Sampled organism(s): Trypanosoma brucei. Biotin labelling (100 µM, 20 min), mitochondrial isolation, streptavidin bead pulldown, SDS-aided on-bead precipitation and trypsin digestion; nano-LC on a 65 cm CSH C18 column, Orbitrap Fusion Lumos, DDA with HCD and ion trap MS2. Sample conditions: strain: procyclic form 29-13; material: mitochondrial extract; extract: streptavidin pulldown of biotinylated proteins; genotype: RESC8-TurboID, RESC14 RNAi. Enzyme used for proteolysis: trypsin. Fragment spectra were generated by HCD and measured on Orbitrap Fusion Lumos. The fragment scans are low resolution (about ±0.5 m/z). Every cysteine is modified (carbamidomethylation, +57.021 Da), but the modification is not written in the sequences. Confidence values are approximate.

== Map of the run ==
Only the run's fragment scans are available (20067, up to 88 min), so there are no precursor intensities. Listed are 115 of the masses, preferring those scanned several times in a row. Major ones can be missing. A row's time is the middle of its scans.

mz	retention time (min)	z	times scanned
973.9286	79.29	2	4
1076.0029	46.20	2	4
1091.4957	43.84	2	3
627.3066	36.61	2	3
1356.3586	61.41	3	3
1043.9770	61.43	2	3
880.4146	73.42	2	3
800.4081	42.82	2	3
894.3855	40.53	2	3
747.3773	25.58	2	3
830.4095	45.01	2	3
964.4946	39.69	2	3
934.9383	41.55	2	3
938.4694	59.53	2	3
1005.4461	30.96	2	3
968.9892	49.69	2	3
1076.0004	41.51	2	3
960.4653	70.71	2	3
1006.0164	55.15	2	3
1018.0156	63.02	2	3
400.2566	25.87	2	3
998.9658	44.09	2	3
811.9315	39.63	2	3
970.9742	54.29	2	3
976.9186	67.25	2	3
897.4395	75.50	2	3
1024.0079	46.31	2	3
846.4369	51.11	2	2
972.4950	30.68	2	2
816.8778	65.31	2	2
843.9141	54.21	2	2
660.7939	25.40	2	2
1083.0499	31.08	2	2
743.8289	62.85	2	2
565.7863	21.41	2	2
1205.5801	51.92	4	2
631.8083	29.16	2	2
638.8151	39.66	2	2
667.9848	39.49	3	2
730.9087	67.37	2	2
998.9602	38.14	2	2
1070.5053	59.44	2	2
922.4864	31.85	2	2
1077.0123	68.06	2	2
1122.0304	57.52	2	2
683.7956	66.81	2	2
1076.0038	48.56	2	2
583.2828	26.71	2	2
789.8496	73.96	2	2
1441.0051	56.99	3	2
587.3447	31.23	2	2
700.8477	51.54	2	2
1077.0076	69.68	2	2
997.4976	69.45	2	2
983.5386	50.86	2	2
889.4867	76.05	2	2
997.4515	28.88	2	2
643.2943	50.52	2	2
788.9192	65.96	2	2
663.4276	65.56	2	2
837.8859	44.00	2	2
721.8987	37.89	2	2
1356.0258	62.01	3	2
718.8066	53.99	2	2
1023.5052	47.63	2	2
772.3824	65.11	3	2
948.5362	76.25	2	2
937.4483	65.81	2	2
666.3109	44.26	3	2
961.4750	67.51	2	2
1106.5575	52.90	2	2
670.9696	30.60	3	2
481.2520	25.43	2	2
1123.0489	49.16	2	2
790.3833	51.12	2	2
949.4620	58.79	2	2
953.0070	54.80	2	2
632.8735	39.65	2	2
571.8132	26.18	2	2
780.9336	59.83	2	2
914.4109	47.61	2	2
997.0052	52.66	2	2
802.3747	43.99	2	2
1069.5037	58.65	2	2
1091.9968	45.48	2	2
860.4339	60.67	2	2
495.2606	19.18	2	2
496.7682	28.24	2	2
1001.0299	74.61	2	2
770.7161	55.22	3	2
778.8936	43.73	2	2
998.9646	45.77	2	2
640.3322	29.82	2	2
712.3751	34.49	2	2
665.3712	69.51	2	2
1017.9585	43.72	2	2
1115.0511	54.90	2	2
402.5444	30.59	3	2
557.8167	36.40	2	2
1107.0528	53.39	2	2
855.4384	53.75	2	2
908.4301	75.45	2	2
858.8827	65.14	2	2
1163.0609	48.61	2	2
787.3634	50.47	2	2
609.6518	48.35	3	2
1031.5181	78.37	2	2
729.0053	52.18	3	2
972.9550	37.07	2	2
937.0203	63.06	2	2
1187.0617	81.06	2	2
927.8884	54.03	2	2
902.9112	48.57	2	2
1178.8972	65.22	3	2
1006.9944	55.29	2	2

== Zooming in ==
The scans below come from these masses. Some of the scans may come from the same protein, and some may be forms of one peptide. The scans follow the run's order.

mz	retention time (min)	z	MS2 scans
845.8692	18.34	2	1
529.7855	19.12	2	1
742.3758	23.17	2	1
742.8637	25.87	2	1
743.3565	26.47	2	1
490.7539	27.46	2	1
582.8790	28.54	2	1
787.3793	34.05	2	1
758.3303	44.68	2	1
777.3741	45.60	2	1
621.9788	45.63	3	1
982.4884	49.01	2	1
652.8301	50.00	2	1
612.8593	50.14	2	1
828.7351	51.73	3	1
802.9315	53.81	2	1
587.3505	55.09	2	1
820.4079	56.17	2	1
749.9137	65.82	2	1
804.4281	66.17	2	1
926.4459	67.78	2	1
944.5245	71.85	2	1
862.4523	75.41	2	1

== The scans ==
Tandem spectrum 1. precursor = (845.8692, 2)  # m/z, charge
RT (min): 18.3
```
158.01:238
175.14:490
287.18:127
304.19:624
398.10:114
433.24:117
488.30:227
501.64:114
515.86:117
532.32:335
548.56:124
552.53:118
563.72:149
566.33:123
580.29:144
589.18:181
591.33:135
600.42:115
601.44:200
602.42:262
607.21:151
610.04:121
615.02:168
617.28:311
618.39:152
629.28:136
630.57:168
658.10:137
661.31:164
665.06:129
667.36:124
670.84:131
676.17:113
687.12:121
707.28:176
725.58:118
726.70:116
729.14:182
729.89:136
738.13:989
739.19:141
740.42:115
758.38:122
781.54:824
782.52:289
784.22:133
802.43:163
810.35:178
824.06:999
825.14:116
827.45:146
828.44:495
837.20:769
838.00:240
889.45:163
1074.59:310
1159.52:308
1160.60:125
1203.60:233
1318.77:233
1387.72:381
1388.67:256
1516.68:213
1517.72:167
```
Assignments: 175.14: y1, 304.19: y2, 433.24: y3, 532.32: y4, 661.31: y5, 889.45: y7, 1074.59: y9, 1203.60: y10, 602.42: y10++, 738.13: y12++, 488.30: b4, 617.28: b5, 802.43: b7, 515.86: b9++, 1159.52: b10, 580.29: b10++, 1387.72: b12, 1516.68: b13, 287.18: y2-NH3, 758.38: y6-NH3, 600.42: b5-NH3, 837.20: precursor-H2O++, 618.39: b5 isotope, 1160.60: b10 isotope, 1388.67: b12 isotope, 1517.72: b13 isotope
Suggested sequence: TDRDEGQNNEVEER
ID confidence: very high

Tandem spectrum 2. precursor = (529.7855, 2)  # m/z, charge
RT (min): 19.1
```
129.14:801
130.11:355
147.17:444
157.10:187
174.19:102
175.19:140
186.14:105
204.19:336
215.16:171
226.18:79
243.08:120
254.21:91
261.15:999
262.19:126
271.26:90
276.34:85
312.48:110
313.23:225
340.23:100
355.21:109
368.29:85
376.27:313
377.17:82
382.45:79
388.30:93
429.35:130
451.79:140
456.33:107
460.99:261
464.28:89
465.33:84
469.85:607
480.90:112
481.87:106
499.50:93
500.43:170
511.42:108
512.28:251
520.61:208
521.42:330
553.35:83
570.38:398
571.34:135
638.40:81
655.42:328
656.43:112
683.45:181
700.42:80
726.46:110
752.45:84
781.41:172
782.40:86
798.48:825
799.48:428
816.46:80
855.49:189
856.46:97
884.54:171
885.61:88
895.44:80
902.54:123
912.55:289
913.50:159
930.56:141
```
Assignments: 147.17: y1, 204.19: y2, 261.15: y3, 376.27: y4, 902.54: y9, 451.79: y9++, 254.21: b2, 355.21: b3, 456.33: b4, 570.38: b5, 683.45: b6, 798.48: b7, 855.49: b8, 912.55: b9, 186.14: y2-H2O, 553.35: b5-NH3, 781.41: b7-NH3, 895.44: b9-NH3, 129.14: a1, 226.18: a2, 884.54: y9-H2O or a9, 377.17: y4 isotope, 571.34: b5 isotope, 782.40: b7-NH3 isotope, 799.48: b7 isotope, 856.46: b8 isotope, 913.50: b9 isotope
Suggested sequence: RPTTNIDGGK
ID confidence: very high

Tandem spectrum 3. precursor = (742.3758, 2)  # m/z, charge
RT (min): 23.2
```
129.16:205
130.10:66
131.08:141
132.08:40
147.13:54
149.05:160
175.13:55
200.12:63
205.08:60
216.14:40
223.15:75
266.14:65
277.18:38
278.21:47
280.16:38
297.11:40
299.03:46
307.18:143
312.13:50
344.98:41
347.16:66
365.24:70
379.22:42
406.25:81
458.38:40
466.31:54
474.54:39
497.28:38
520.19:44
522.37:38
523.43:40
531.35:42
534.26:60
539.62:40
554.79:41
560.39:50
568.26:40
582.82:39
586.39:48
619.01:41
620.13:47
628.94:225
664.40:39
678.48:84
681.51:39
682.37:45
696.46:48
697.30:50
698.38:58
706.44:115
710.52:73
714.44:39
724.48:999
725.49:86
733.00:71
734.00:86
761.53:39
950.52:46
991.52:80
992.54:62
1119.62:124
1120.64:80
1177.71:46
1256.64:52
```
Assignments: 147.13: y1, 307.18: y2, 406.25: y3, 534.26: y4, 761.53: y6, 991.52: y8, 1119.62: y9, 560.39: y9++, 1256.64: y10, 628.94: y10++, 365.24: b3, 950.52: b8, 1177.71: b10, 129.16: y1-H2O, 347.16: b3-H2O, 706.44: b6-NH3, 200.12: a2, 992.54: y8 isotope, 1120.64: y9 isotope
Suggested sequence: NLHKDDNLQVCK
ID confidence: very high

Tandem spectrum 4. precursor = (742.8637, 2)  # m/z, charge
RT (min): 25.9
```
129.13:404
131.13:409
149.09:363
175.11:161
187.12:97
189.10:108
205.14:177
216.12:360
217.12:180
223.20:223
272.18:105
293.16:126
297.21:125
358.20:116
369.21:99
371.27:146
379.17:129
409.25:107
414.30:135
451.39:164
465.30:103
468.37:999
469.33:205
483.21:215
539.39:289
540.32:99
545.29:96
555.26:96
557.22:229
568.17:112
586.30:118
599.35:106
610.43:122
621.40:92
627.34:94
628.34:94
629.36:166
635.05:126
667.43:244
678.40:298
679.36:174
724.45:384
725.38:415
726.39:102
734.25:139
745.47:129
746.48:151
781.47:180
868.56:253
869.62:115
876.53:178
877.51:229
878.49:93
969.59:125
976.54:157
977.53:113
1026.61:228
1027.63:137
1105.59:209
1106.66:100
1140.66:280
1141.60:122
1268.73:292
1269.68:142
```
Assignments: 371.27: y3, 468.37: y4, 539.39: y5, 610.43: y6, 667.43: y7, 781.47: y8, 868.56: y9, 969.59: y10, 1026.61: y11, 1140.66: y12, 1268.73: y13, 635.05: y13++, 217.12: b2, 599.35: b6-H2O, 189.10: a2, 469.33: y4 isotope, 540.32: y5 isotope, 869.62: y9 isotope, 1027.63: y11 isotope, 1141.60: y12 isotope, 1269.68: y13 isotope
Suggested sequence: TDQNGTSNGAAPPRV
ID confidence: very high

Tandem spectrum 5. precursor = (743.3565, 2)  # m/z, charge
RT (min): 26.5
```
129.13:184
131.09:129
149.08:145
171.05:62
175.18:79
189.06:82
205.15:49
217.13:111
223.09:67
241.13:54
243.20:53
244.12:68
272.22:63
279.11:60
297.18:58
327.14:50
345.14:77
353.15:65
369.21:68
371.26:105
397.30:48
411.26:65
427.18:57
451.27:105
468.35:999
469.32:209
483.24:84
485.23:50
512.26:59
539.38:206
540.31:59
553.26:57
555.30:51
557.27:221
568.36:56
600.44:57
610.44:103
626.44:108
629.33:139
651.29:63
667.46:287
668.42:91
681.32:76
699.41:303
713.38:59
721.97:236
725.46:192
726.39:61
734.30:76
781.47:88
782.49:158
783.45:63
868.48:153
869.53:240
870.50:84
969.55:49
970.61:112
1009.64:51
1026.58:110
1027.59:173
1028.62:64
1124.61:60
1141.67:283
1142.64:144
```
Against scan 4, the neutral mass is about 0.99 Da heavier. The peaks in common include that scan's y4, y5, y6, y7, y8, y9, y10 and y11.
Assignments: 371.26: y3, 468.35: y4, 539.38: y5, 610.44: y6, 667.46: y7, 781.47: y8, 868.48: y9, 969.55: y10, 485.23: y10++, 1026.58: y11, 1141.67: y12, 217.13: b2, 345.14: b3, 451.27: y4-NH3, 1009.64: y11-NH3, 1124.61: y12-NH3, 626.44: y13-H2O++, 327.14: b3-H2O, 189.06: a2, 469.32: y4 isotope, 540.31: y5 isotope, 668.42: y7 isotope, 1142.64: y12 isotope
Suggested sequence: TDQN[Deamidated]GTSNGAAPPRV
ID confidence: low
Other contenders: TDQNGTSN[Deamidated]GAAPPRV (low)
The fragments leave the site open.

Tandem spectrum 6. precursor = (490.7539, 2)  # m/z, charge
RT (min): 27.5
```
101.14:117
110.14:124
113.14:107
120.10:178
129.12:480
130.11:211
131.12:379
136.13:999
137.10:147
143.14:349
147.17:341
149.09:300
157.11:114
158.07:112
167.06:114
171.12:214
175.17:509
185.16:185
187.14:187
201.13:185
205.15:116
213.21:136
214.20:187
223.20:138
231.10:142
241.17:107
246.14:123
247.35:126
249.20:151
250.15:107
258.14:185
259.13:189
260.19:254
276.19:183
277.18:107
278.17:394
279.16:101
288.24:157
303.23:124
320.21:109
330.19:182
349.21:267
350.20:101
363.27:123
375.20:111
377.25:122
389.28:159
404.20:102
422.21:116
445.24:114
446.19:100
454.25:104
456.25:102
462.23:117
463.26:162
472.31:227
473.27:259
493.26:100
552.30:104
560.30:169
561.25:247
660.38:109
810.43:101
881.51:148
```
Assignments: 147.17: y1, 276.19: y2, 389.28: y3, 552.30: y4, 810.43: y6, 881.51: y7, 171.12: b2, 129.12: y1-H2O, 258.14: y2-H2O, 259.13: y2-NH3, 143.14: a2, 136.13: Imm-Y
Suggested sequence: VAEEYIEK
ID confidence: high

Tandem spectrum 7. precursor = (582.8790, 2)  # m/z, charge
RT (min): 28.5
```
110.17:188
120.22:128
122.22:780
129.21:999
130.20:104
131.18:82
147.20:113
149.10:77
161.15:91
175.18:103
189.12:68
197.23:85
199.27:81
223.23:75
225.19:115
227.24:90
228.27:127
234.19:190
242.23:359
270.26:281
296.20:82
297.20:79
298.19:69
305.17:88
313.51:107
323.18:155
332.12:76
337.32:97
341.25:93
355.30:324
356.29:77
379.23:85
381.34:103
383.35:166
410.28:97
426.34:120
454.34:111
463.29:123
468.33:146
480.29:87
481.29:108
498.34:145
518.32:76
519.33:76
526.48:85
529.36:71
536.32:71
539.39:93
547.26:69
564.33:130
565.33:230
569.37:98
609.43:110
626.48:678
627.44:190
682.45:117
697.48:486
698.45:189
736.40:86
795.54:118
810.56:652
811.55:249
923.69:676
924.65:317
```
Assignments: 147.20: y1, 355.30: y3, 468.33: y4, 923.69: y8, 242.23: b3, 697.48: b7, 810.56: b8, 337.32: y3-H2O, 129.21: b2 or y1-H2O, 110.17: Imm-H, 356.29: y3 isotope, 698.45: b7 isotope, 811.55: b8 isotope, 924.65: y8 isotope
Suggested sequence: AGLTLKLLAHK
ID confidence: high

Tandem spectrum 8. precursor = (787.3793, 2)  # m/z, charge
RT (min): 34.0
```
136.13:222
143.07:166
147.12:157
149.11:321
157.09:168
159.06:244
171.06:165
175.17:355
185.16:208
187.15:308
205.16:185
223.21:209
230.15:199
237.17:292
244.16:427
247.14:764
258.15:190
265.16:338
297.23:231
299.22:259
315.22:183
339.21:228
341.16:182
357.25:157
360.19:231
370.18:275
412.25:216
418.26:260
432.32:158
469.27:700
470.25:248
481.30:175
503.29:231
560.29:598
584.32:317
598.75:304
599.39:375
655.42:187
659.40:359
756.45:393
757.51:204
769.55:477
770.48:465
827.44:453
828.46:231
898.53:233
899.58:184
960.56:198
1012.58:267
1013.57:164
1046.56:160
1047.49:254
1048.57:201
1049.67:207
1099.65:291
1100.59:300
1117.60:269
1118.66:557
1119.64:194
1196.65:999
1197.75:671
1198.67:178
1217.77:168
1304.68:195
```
Assignments: 147.12: y1, 244.16: y2, 315.22: y3, 412.25: y4, 469.27: y5, 584.32: y6, 756.45: y8, 827.44: y9, 898.53: y10, 1012.58: y11, 1099.65: y12, 1196.65: y13, 598.75: y13++, 655.42: y14++, 265.16: b2, 297.23: y3-H2O, 247.14: b2-H2O, 360.19: b3-H2O, 659.40: b6-NH3, 237.17: a2, 470.25: y5 isotope, 757.51: y8 isotope, 828.46: y9 isotope, 1013.57: y11 isotope, 1197.75: y13 isotope
Suggested sequence: YTLPSNAAGDDGPAPK
ID confidence: very high

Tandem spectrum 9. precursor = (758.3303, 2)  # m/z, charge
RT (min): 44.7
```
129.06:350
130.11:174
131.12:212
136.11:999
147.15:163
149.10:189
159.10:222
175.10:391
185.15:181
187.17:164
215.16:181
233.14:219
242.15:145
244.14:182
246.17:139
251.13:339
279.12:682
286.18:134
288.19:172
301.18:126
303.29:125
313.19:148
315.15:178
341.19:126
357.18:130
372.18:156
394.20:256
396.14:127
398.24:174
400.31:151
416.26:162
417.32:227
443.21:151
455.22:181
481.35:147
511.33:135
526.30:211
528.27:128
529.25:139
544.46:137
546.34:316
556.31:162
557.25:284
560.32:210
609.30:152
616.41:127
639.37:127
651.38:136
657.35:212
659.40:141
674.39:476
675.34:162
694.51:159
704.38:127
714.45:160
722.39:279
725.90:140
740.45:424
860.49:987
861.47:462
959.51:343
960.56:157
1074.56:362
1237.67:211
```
Assignments: 175.10: y1, 303.29: y2, 417.32: y3, 546.34: y4, 674.39: y5, 860.49: y6, 959.51: y7, 1074.56: y8, 1237.67: y9, 279.12: b2, 557.25: b4, 286.18: y2-NH3, 528.27: y4-H2O, 657.35: y5-NH3, 251.13: a2, 529.25: a4 or y4-NH3, 159.10: Imm-W, 675.34: y5 isotope, 861.47: y6 isotope, 960.56: y7 isotope
Suggested sequence: YDYDVWQENQR
ID confidence: very high

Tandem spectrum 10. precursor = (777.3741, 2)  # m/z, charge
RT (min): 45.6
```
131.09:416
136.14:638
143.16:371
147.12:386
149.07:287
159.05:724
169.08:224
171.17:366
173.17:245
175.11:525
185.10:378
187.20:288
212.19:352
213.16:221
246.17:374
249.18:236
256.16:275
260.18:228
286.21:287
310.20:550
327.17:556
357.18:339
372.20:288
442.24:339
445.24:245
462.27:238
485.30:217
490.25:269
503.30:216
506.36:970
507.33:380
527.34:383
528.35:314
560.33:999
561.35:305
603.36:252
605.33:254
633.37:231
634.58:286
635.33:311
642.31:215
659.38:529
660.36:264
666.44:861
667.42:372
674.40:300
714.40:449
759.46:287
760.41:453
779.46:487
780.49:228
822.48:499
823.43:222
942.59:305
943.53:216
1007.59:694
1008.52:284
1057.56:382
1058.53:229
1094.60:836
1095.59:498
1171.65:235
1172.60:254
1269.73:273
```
Assignments: 147.12: y1, 310.20: y2, 506.36: y4, 666.44: y5, 779.46: y6, 942.59: y7, 1057.56: y8, 1171.65: y9, 171.17: b2, 286.21: b3, 143.16: a2, 136.14: Imm-Y, 507.33: y4 isotope, 667.42: y5 isotope, 780.49: y6 isotope, 943.53: y7 isotope, 1058.53: y8 isotope
Suggested sequence: VADPNDYICPVYK
ID confidence: very high

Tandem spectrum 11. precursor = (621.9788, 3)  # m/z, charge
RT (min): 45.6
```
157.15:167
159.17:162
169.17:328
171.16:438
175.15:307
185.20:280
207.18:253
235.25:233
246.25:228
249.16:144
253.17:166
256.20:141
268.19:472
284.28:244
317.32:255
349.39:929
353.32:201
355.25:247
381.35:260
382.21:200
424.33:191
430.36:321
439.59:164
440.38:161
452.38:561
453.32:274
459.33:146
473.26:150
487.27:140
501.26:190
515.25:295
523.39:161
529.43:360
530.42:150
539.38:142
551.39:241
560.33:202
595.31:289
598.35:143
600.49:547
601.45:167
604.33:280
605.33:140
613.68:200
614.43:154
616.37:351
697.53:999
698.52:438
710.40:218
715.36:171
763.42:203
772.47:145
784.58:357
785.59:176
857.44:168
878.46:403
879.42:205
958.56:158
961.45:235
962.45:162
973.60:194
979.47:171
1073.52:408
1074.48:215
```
Assignments: 246.25: y2, 317.32: y3, 159.17: y3++, 430.36: y4, 529.43: y5, 600.49: y6, 697.53: y7, 349.39: y7++, 784.58: y8, 551.39: y11++, 235.25: b2, 501.26: b4, 763.42: b6, 878.46: b7, 979.47: b8, 598.35: b5-H2O, 961.45: b8-H2O, 207.18: a2, 473.26: a4, 530.42: y5 isotope, 601.45: y6 isotope, 698.52: y7 isotope, 785.59: y8 isotope, 879.42: b7 isotope, 962.45: b8-H2O isotope
Suggested sequence: YAEHDFDTTSPAVLAVK
ID confidence: very high

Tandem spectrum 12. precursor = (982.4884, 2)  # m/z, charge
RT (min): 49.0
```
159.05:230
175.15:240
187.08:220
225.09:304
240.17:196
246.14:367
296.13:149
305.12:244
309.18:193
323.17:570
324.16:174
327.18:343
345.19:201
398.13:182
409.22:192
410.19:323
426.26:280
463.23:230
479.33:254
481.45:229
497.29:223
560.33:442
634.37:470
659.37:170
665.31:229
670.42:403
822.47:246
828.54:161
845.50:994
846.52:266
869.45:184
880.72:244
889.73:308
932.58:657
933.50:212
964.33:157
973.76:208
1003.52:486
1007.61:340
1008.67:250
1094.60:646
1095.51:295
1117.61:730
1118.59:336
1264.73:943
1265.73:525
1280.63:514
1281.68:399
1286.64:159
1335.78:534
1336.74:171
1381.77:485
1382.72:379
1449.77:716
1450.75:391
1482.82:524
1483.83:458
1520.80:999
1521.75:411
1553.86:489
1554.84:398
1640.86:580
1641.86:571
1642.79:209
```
Assignments: 175.15: y1, 409.22: y3, 634.37: y5, 845.50: y7, 932.58: y8, 1003.52: y9, 1117.61: y10, 1264.73: y11, 1335.78: y12, 1449.77: y13, 1520.80: y14, 889.73: y17++, 187.08: b2, 345.19: b4, 828.54: y7-NH3, 659.37: y12-H2O++, 880.72: y17-H2O++, 327.18: b4-H2O, 426.26: b5-H2O, 497.29: b6-H2O, 159.05: a2, 973.76: precursor-H2O++, 846.52: y7 isotope, 933.50: y8 isotope, 1118.59: y10 isotope, 1265.73: y11 isotope, 1336.74: y12 isotope, 1450.75: y13 isotope, 1521.75: y14 isotope
Suggested sequence: SVGTVANAFNASPNPQSFR
ID confidence: very high

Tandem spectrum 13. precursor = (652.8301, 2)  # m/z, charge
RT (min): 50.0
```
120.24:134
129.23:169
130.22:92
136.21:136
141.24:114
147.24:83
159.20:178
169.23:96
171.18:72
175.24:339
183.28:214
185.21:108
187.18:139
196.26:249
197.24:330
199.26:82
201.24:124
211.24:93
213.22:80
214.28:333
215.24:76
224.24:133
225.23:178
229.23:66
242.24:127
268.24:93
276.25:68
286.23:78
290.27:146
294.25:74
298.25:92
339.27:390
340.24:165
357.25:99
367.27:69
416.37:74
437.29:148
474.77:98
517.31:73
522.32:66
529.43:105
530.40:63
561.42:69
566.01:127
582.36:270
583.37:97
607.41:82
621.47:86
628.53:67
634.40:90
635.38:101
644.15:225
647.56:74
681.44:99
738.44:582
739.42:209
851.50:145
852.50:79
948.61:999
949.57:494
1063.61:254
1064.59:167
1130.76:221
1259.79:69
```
Assignments: 175.24: y1, 290.27: y2, 582.36: y4, 681.44: y5, 738.44: y6, 851.50: y7, 948.61: y8, 474.77: y8++, 1063.61: y9, 242.24: b2, 357.25: b3, 1130.76: b10, 224.24: b2-H2O, 225.23: b2-NH3, 339.27: b3-H2O, 437.29: b4-NH3, 607.41: b6-NH3, 214.28: a2, 644.15: precursor-H2O++, 136.21: Imm-Y, 583.37: y4 isotope, 739.42: y6 isotope, 852.50: y7 isotope, 949.57: y8 isotope, 1064.59: y9 isotope
Suggested sequence: QLDPLGVYEDR
ID confidence: very high

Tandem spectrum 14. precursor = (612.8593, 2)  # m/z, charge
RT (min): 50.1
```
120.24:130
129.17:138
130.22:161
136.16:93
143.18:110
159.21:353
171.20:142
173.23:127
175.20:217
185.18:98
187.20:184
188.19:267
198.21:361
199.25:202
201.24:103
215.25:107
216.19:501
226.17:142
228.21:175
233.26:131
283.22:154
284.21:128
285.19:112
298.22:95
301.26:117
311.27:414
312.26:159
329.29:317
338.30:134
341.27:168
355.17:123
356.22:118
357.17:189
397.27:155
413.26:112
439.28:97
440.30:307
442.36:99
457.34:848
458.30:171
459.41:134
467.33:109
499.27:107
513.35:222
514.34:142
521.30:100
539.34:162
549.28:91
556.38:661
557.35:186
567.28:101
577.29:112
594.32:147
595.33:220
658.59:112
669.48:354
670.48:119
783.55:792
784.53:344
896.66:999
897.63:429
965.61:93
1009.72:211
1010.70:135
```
Assignments: 175.20: y1, 457.34: y4, 556.38: y5, 669.48: y6, 783.55: y7, 896.66: y8, 1009.72: y9, 216.19: b2, 329.29: b3, 442.36: b4, 439.28: y4-H2O, 440.30: y4-NH3, 198.21: b2-H2O, 311.27: b3-H2O, 188.19: a2, 301.26: a3, 965.61: a9, 539.34: b5-NH3 or y5-NH3, 458.30: y4 isotope, 557.35: y5 isotope, 670.48: y6 isotope, 784.53: y7 isotope, 897.63: y8 isotope, 1010.70: y9 isotope
Suggested sequence: NTILNIVPQGR
ID confidence: very high

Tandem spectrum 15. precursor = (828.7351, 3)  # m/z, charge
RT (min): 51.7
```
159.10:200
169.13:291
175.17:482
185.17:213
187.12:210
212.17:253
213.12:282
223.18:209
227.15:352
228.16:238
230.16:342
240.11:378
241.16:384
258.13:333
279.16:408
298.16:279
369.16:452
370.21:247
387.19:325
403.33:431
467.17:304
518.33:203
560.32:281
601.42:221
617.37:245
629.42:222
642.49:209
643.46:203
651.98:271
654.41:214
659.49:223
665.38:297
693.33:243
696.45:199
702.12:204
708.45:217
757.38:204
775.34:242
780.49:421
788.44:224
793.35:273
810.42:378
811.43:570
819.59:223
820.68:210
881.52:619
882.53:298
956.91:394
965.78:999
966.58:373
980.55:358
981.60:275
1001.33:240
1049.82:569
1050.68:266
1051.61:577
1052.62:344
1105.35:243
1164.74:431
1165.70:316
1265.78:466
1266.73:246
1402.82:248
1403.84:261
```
Assignments: 175.17: y1, 403.33: y3, 518.33: y4, 617.37: y5, 780.49: y6, 881.52: y7, 980.55: y8, 1051.61: y9, 1164.74: y10, 1265.78: y11, 1402.82: y12, 702.12: y12++, 965.78: y17++, 1001.33: y18++, 1049.82: y19++, 258.13: b2, 387.19: b3, 1105.35: y20-H2O++, 241.16: b2-NH3, 369.16: b3-H2O, 601.42: b11-H2O++, 651.98: b12-H2O++, 708.45: b13-H2O++, 230.16: a2, 882.53: y7 isotope, 981.60: y8 isotope, 1052.62: y9 isotope, 1165.70: y10 isotope, 1266.73: y11 isotope, 1403.84: y12 isotope
Suggested sequence: QEEPAPEATEHTLAVTYVDLDR
ID confidence: very high

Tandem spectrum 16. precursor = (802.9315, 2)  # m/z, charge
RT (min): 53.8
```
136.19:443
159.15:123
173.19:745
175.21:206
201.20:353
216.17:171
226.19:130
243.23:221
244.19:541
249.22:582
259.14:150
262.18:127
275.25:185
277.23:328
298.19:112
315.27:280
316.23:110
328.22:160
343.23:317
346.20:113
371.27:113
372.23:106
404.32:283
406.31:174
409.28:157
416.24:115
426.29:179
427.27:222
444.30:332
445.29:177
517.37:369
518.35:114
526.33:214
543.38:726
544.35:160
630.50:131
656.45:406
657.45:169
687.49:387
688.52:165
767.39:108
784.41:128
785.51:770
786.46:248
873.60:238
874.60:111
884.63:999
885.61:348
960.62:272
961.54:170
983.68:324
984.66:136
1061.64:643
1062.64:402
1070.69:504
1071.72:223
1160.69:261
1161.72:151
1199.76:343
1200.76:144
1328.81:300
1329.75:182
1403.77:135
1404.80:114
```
Assignments: 175.21: y1, 543.38: y5, 656.45: y6, 785.51: y7, 884.63: y8, 983.68: y9, 1070.69: y10, 1199.76: y11, 1328.81: y12, 277.23: b2, 406.31: b3, 526.33: y5-NH3, 517.37: b4-H2O, 249.22: a2, 259.14: b2-H2O or y2-NH3, 518.35: b4-H2O isotope, 544.35: y5 isotope, 657.45: y6 isotope, 786.46: y7 isotope, 885.61: y8 isotope, 984.66: y9 isotope, 1071.72: y10 isotope, 1200.76: y11 isotope
Suggested sequence: YLEESVVEIPVATR
ID confidence: very high

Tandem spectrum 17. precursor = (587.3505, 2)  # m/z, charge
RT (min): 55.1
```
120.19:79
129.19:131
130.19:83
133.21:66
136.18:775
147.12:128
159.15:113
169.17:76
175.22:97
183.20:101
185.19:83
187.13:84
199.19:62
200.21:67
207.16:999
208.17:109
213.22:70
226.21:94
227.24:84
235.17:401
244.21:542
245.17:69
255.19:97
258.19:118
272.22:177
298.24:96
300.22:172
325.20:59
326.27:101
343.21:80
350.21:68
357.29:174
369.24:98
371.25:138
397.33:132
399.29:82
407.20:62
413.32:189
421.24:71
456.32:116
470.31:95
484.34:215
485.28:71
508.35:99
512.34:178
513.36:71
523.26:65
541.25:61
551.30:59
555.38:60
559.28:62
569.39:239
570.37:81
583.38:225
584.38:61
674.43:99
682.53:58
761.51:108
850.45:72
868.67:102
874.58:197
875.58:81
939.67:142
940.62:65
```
Assignments: 147.12: y1, 244.21: y2, 357.29: y3, 456.32: y4, 569.39: y5, 682.53: y6, 868.67: y8, 939.67: y9, 470.31: y9++, 235.17: b2, 421.24: b4, 129.19: y1-H2O, 226.21: y2-H2O, 207.16: a2, 136.18: Imm-Y, 570.37: y5 isotope, 940.62: y9 isotope
Suggested sequence: AYADAILVIPK
ID confidence: very high

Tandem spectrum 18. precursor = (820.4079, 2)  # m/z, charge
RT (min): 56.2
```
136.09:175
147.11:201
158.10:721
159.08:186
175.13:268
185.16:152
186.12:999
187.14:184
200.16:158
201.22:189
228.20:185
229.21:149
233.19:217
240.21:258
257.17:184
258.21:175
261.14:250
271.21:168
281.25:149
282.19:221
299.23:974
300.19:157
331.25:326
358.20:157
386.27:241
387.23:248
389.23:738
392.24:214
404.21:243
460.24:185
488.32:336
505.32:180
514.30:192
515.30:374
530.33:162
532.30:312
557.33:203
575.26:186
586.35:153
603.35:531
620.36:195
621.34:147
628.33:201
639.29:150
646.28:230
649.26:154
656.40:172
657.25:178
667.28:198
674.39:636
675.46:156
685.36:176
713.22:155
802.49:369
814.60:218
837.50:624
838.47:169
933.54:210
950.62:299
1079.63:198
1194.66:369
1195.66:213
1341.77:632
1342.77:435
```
Assignments: 147.11: y1, 404.21: y3, 532.30: y4, 603.35: y5, 674.39: y6, 837.50: y7, 950.62: y8, 1079.63: y9, 1194.66: y10, 1341.77: y11, 186.12: b2, 299.23: b3, 386.27: y3-H2O, 387.23: y3-NH3, 514.30: y4-H2O, 515.30: y4-NH3, 586.35: y5-NH3, 656.40: y6-H2O, 933.54: y8-NH3, 281.25: b3-H2O, 282.19: b3-NH3, 158.10: a2, 271.21: a3, 136.09: Imm-Y, 675.46: y6 isotope, 838.47: y7 isotope, 1195.66: y10 isotope, 1342.77: y11 isotope
Suggested sequence: NAIFDELYAAQQEK
ID confidence: very high

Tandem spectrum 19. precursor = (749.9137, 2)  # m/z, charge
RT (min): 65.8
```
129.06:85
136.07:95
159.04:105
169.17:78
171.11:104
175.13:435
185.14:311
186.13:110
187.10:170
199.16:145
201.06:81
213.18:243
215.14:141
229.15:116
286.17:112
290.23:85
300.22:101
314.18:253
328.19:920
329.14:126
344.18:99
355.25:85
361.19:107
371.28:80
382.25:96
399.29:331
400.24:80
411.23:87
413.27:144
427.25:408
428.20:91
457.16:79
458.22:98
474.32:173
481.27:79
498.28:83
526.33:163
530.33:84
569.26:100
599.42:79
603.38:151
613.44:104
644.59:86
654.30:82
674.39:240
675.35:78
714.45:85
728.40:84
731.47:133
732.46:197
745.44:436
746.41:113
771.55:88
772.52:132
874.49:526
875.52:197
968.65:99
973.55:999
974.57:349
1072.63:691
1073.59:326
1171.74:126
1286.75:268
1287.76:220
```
Assignments: 175.13: y1, 290.23: y2, 361.19: y3, 474.32: y4, 603.38: y5, 674.39: y6, 745.44: y7, 874.49: y8, 973.55: y9, 1072.63: y10, 1171.74: y11, 1286.75: y12, 213.18: b2, 328.19: b3, 427.25: b4, 526.33: b5, 344.18: y3-NH3, 457.16: y4-NH3, 728.40: y7-NH3, 185.14: a2, 300.22: a3, 399.29: a4, 498.28: a5, 428.20: b4 isotope, 675.35: y6 isotope, 746.41: y7 isotope, 875.52: y8 isotope, 974.57: y9 isotope, 1073.59: y10 isotope, 1287.76: y12 isotope
Suggested sequence: VLDVVVEAAEIADR
ID confidence: very high

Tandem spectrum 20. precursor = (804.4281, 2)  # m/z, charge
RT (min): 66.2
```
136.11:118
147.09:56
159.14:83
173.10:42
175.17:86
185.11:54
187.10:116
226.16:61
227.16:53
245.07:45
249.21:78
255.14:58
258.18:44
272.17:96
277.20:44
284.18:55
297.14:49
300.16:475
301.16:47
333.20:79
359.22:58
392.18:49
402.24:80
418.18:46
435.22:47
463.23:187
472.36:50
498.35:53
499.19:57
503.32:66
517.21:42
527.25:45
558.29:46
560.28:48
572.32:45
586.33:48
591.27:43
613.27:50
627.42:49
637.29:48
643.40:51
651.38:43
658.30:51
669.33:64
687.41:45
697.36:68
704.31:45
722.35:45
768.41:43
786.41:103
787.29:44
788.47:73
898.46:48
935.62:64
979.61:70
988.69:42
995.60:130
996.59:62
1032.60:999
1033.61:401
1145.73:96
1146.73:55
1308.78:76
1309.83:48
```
Assignments: 175.17: y1, 359.22: y3, 586.33: y5, 687.41: y6, 788.47: y7, 935.62: y8, 1032.60: y9, 1145.73: y10, 1308.78: y11, 187.10: b2, 300.16: b3, 463.23: b4, 255.14: y2-NH3, 669.33: y6-H2O, 558.29: b5-H2O, 159.14: a2, 435.22: a4, 272.17: y2 or a3, 136.11: Imm-Y, 1033.61: y9 isotope, 1146.73: y10 isotope, 1309.83: y11 isotope
Suggested sequence: DAIYIPFTTLNSPR
ID confidence: very high

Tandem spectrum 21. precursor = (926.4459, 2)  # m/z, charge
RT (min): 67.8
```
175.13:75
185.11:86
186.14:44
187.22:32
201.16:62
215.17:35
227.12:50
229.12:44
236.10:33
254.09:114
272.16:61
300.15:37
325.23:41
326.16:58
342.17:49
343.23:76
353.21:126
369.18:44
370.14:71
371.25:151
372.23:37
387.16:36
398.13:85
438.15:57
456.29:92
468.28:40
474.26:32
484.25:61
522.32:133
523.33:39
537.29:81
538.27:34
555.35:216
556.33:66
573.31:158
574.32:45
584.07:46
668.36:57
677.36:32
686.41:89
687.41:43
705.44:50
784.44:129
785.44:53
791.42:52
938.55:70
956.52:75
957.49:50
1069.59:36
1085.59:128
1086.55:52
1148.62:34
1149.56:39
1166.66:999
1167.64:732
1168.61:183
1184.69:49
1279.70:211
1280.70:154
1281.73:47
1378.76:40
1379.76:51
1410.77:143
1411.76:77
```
Assignments: 522.32: y4, 784.44: y6, 956.52: y8, 1069.59: y9, 1166.66: y10, 1279.70: y11, 1378.76: y12, 300.15: b3, 387.16: b4, 474.26: b5, 573.31: b6, 686.41: b7, 938.55: y8-H2O, 1148.62: y10-H2O, 1149.56: y10-NH3, 185.11: b2-H2O, 369.18: b4-H2O, 456.29: b5-H2O, 555.35: b6-H2O, 668.36: b7-H2O, 272.16: a3, 523.33: y4 isotope, 574.32: b6 isotope, 687.41: b7 isotope, 785.44: y6 isotope, 957.49: y8 isotope, 1167.64: y10 isotope, 1280.70: y11 isotope
Suggested sequence: SDPSSVIPIGDFDFAER
ID confidence: very high

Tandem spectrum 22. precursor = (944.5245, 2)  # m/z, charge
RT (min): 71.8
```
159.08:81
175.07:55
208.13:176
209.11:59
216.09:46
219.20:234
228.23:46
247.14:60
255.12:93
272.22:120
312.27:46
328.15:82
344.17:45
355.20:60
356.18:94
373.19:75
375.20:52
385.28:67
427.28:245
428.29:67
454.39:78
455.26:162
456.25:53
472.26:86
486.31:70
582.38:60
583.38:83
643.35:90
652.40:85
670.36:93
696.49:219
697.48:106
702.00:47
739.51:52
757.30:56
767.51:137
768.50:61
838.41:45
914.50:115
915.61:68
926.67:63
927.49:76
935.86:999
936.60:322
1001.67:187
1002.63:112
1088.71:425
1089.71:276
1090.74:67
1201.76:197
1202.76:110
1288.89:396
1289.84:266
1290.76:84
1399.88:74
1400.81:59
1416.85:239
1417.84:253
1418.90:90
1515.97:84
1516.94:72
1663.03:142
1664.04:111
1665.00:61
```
Assignments: -
Suggested sequence: unidentified

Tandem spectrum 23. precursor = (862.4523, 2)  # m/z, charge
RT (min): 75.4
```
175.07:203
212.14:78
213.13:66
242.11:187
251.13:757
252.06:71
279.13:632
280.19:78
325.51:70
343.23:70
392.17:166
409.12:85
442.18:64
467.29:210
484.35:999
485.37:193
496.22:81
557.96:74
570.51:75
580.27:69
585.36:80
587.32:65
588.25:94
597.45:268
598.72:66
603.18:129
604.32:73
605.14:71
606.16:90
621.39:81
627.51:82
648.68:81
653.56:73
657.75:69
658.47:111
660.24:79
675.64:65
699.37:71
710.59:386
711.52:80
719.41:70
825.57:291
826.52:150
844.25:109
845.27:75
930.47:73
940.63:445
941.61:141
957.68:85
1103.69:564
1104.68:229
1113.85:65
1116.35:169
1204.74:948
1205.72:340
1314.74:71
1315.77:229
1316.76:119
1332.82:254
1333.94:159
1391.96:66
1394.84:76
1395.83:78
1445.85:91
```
Assignments: 175.07: y1, 484.35: y4, 597.45: y5, 710.59: y6, 825.57: y7, 940.63: y8, 1103.69: y9, 1204.74: y10, 1332.82: y11, 1445.85: y12, 279.13: b2, 392.17: b3, 621.39: b5, 467.29: y4-NH3, 1314.74: y11-H2O, 1315.77: y11-NH3, 251.13: a2, 603.18: y10++ or b5-H2O, 485.37: y4 isotope, 711.52: y6 isotope, 826.52: y7 isotope, 941.61: y8 isotope, 1104.68: y9 isotope, 1205.72: y10 isotope, 1316.76: y11-NH3 isotope, 1333.94: y11 isotope
Suggested sequence: DYLQTYDDLLPLVR
ID confidence: very high

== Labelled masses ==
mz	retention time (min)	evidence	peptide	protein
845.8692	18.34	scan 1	TDRDEGQNNEVEER	TB927.1.220
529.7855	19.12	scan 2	RPTTNIDGGK	EF-hand domain-containing protein (Q386Q3)
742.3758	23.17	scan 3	NLHKDDNLQVCK	Dynein heavy chain, putative (Q384K3)
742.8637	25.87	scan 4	TDQNGTSNGAAPPRV	Choline transporter-like protein (Q38AT3)
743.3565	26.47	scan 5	TDQN[Deamidated]GTSNGAAPPRV (site uncertain)	Choline transporter-like protein (Q38AT3)
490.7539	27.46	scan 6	VAEEYIEK	Tb05.29K2.700
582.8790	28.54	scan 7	AGLTLKLLAHK	Dynein heavy chain, putative (Q384K3)
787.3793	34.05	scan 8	YTLPSNAAGDDGPAPK	Tb05.28F8.150
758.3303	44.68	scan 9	YDYDVWQENQR	Choline transporter-like protein (Q38AT3)
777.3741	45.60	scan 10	VADPNDYICPVYK	Dynein heavy chain, putative (Q384K3)
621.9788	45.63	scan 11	YAEHDFDTTSPAVLAVK	Uncharacterized protein (Q4GZ99)
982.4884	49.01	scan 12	SVGTVANAFNASPNPQSFR	Tb05.29K2.700
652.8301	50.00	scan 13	QLDPLGVYEDR	EF-hand domain-containing protein (Q386Q3)
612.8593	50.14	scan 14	NTILNIVPQGR	Tb05.29K2.700
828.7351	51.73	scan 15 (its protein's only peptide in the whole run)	QEEPAPEATEHTLAVTYVDLDR	30J2.30 (rests on one peptide)
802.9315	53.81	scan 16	YLEESVVEIPVATR	T-complex protein 1, zeta subunit, putative (Q386I7)
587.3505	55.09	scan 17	AYADAILVIPK	T-complex protein 1, zeta subunit, putative (Q386I7)
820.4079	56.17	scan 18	NAIFDELYAAQQEK	Tb05.28F8.150
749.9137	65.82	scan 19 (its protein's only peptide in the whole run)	VLDVVVEAAEIADR	Uncharacterized protein (Q38FH0) (rests on one peptide)
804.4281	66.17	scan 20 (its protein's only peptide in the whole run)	DAIYIPFTTLNSPR	DUF4456 domain-containing protein (Q4GYP8) (rests on one peptide)
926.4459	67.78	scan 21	SDPSSVIPIGDFDFAER	Dynein heavy chain, putative (Q384K3)
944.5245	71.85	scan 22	unlabelled	-
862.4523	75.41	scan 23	DYLQTYDDLLPLVR	Dynein heavy chain, putative (Q384K3)

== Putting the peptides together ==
- Scans 2 and 13: 2 peptides of EF-hand domain-containing protein (Tb11.02.0170, Q386Q3). These scans cover residues 312-321 and 430-440 of its 573 residues.
- Scans 3, 7, 10, 21 and 23: 5 peptides of Dynein heavy chain, putative (Tb11.01.0390, Q384K3). These scans cover residues 122-132, 356-372, 629-642, 3132-3143 and 4095-4107 of its 4152 residues.
- Scans 4, 5 and 9: 2 peptides of Choline transporter-like protein (Tb10.70.0010, Q38AT3). These scans cover residues 12-22 and 476-490 of its 490 residues.
- Scans 6, 12 and 14: 3 peptides of Stomatin-like protein, putative (Tb05.29K2.700, Q57VW1). These scans cover residues 177-187, 399-417 and 424-431 of its 531 residues.
- Scans 8 and 18: 2 peptides of threonine--tRNA ligase (Tb05.28F8.150, Q57W54). These scans cover residues 30-43 and 600-615 of its 799 residues.
- Scans 16 and 17: 2 peptides of T-complex protein 1, zeta subunit, putative (Tb11.02.0750, Q386I7). These scans cover residues 135-148 and 445-455 of its 544 residues.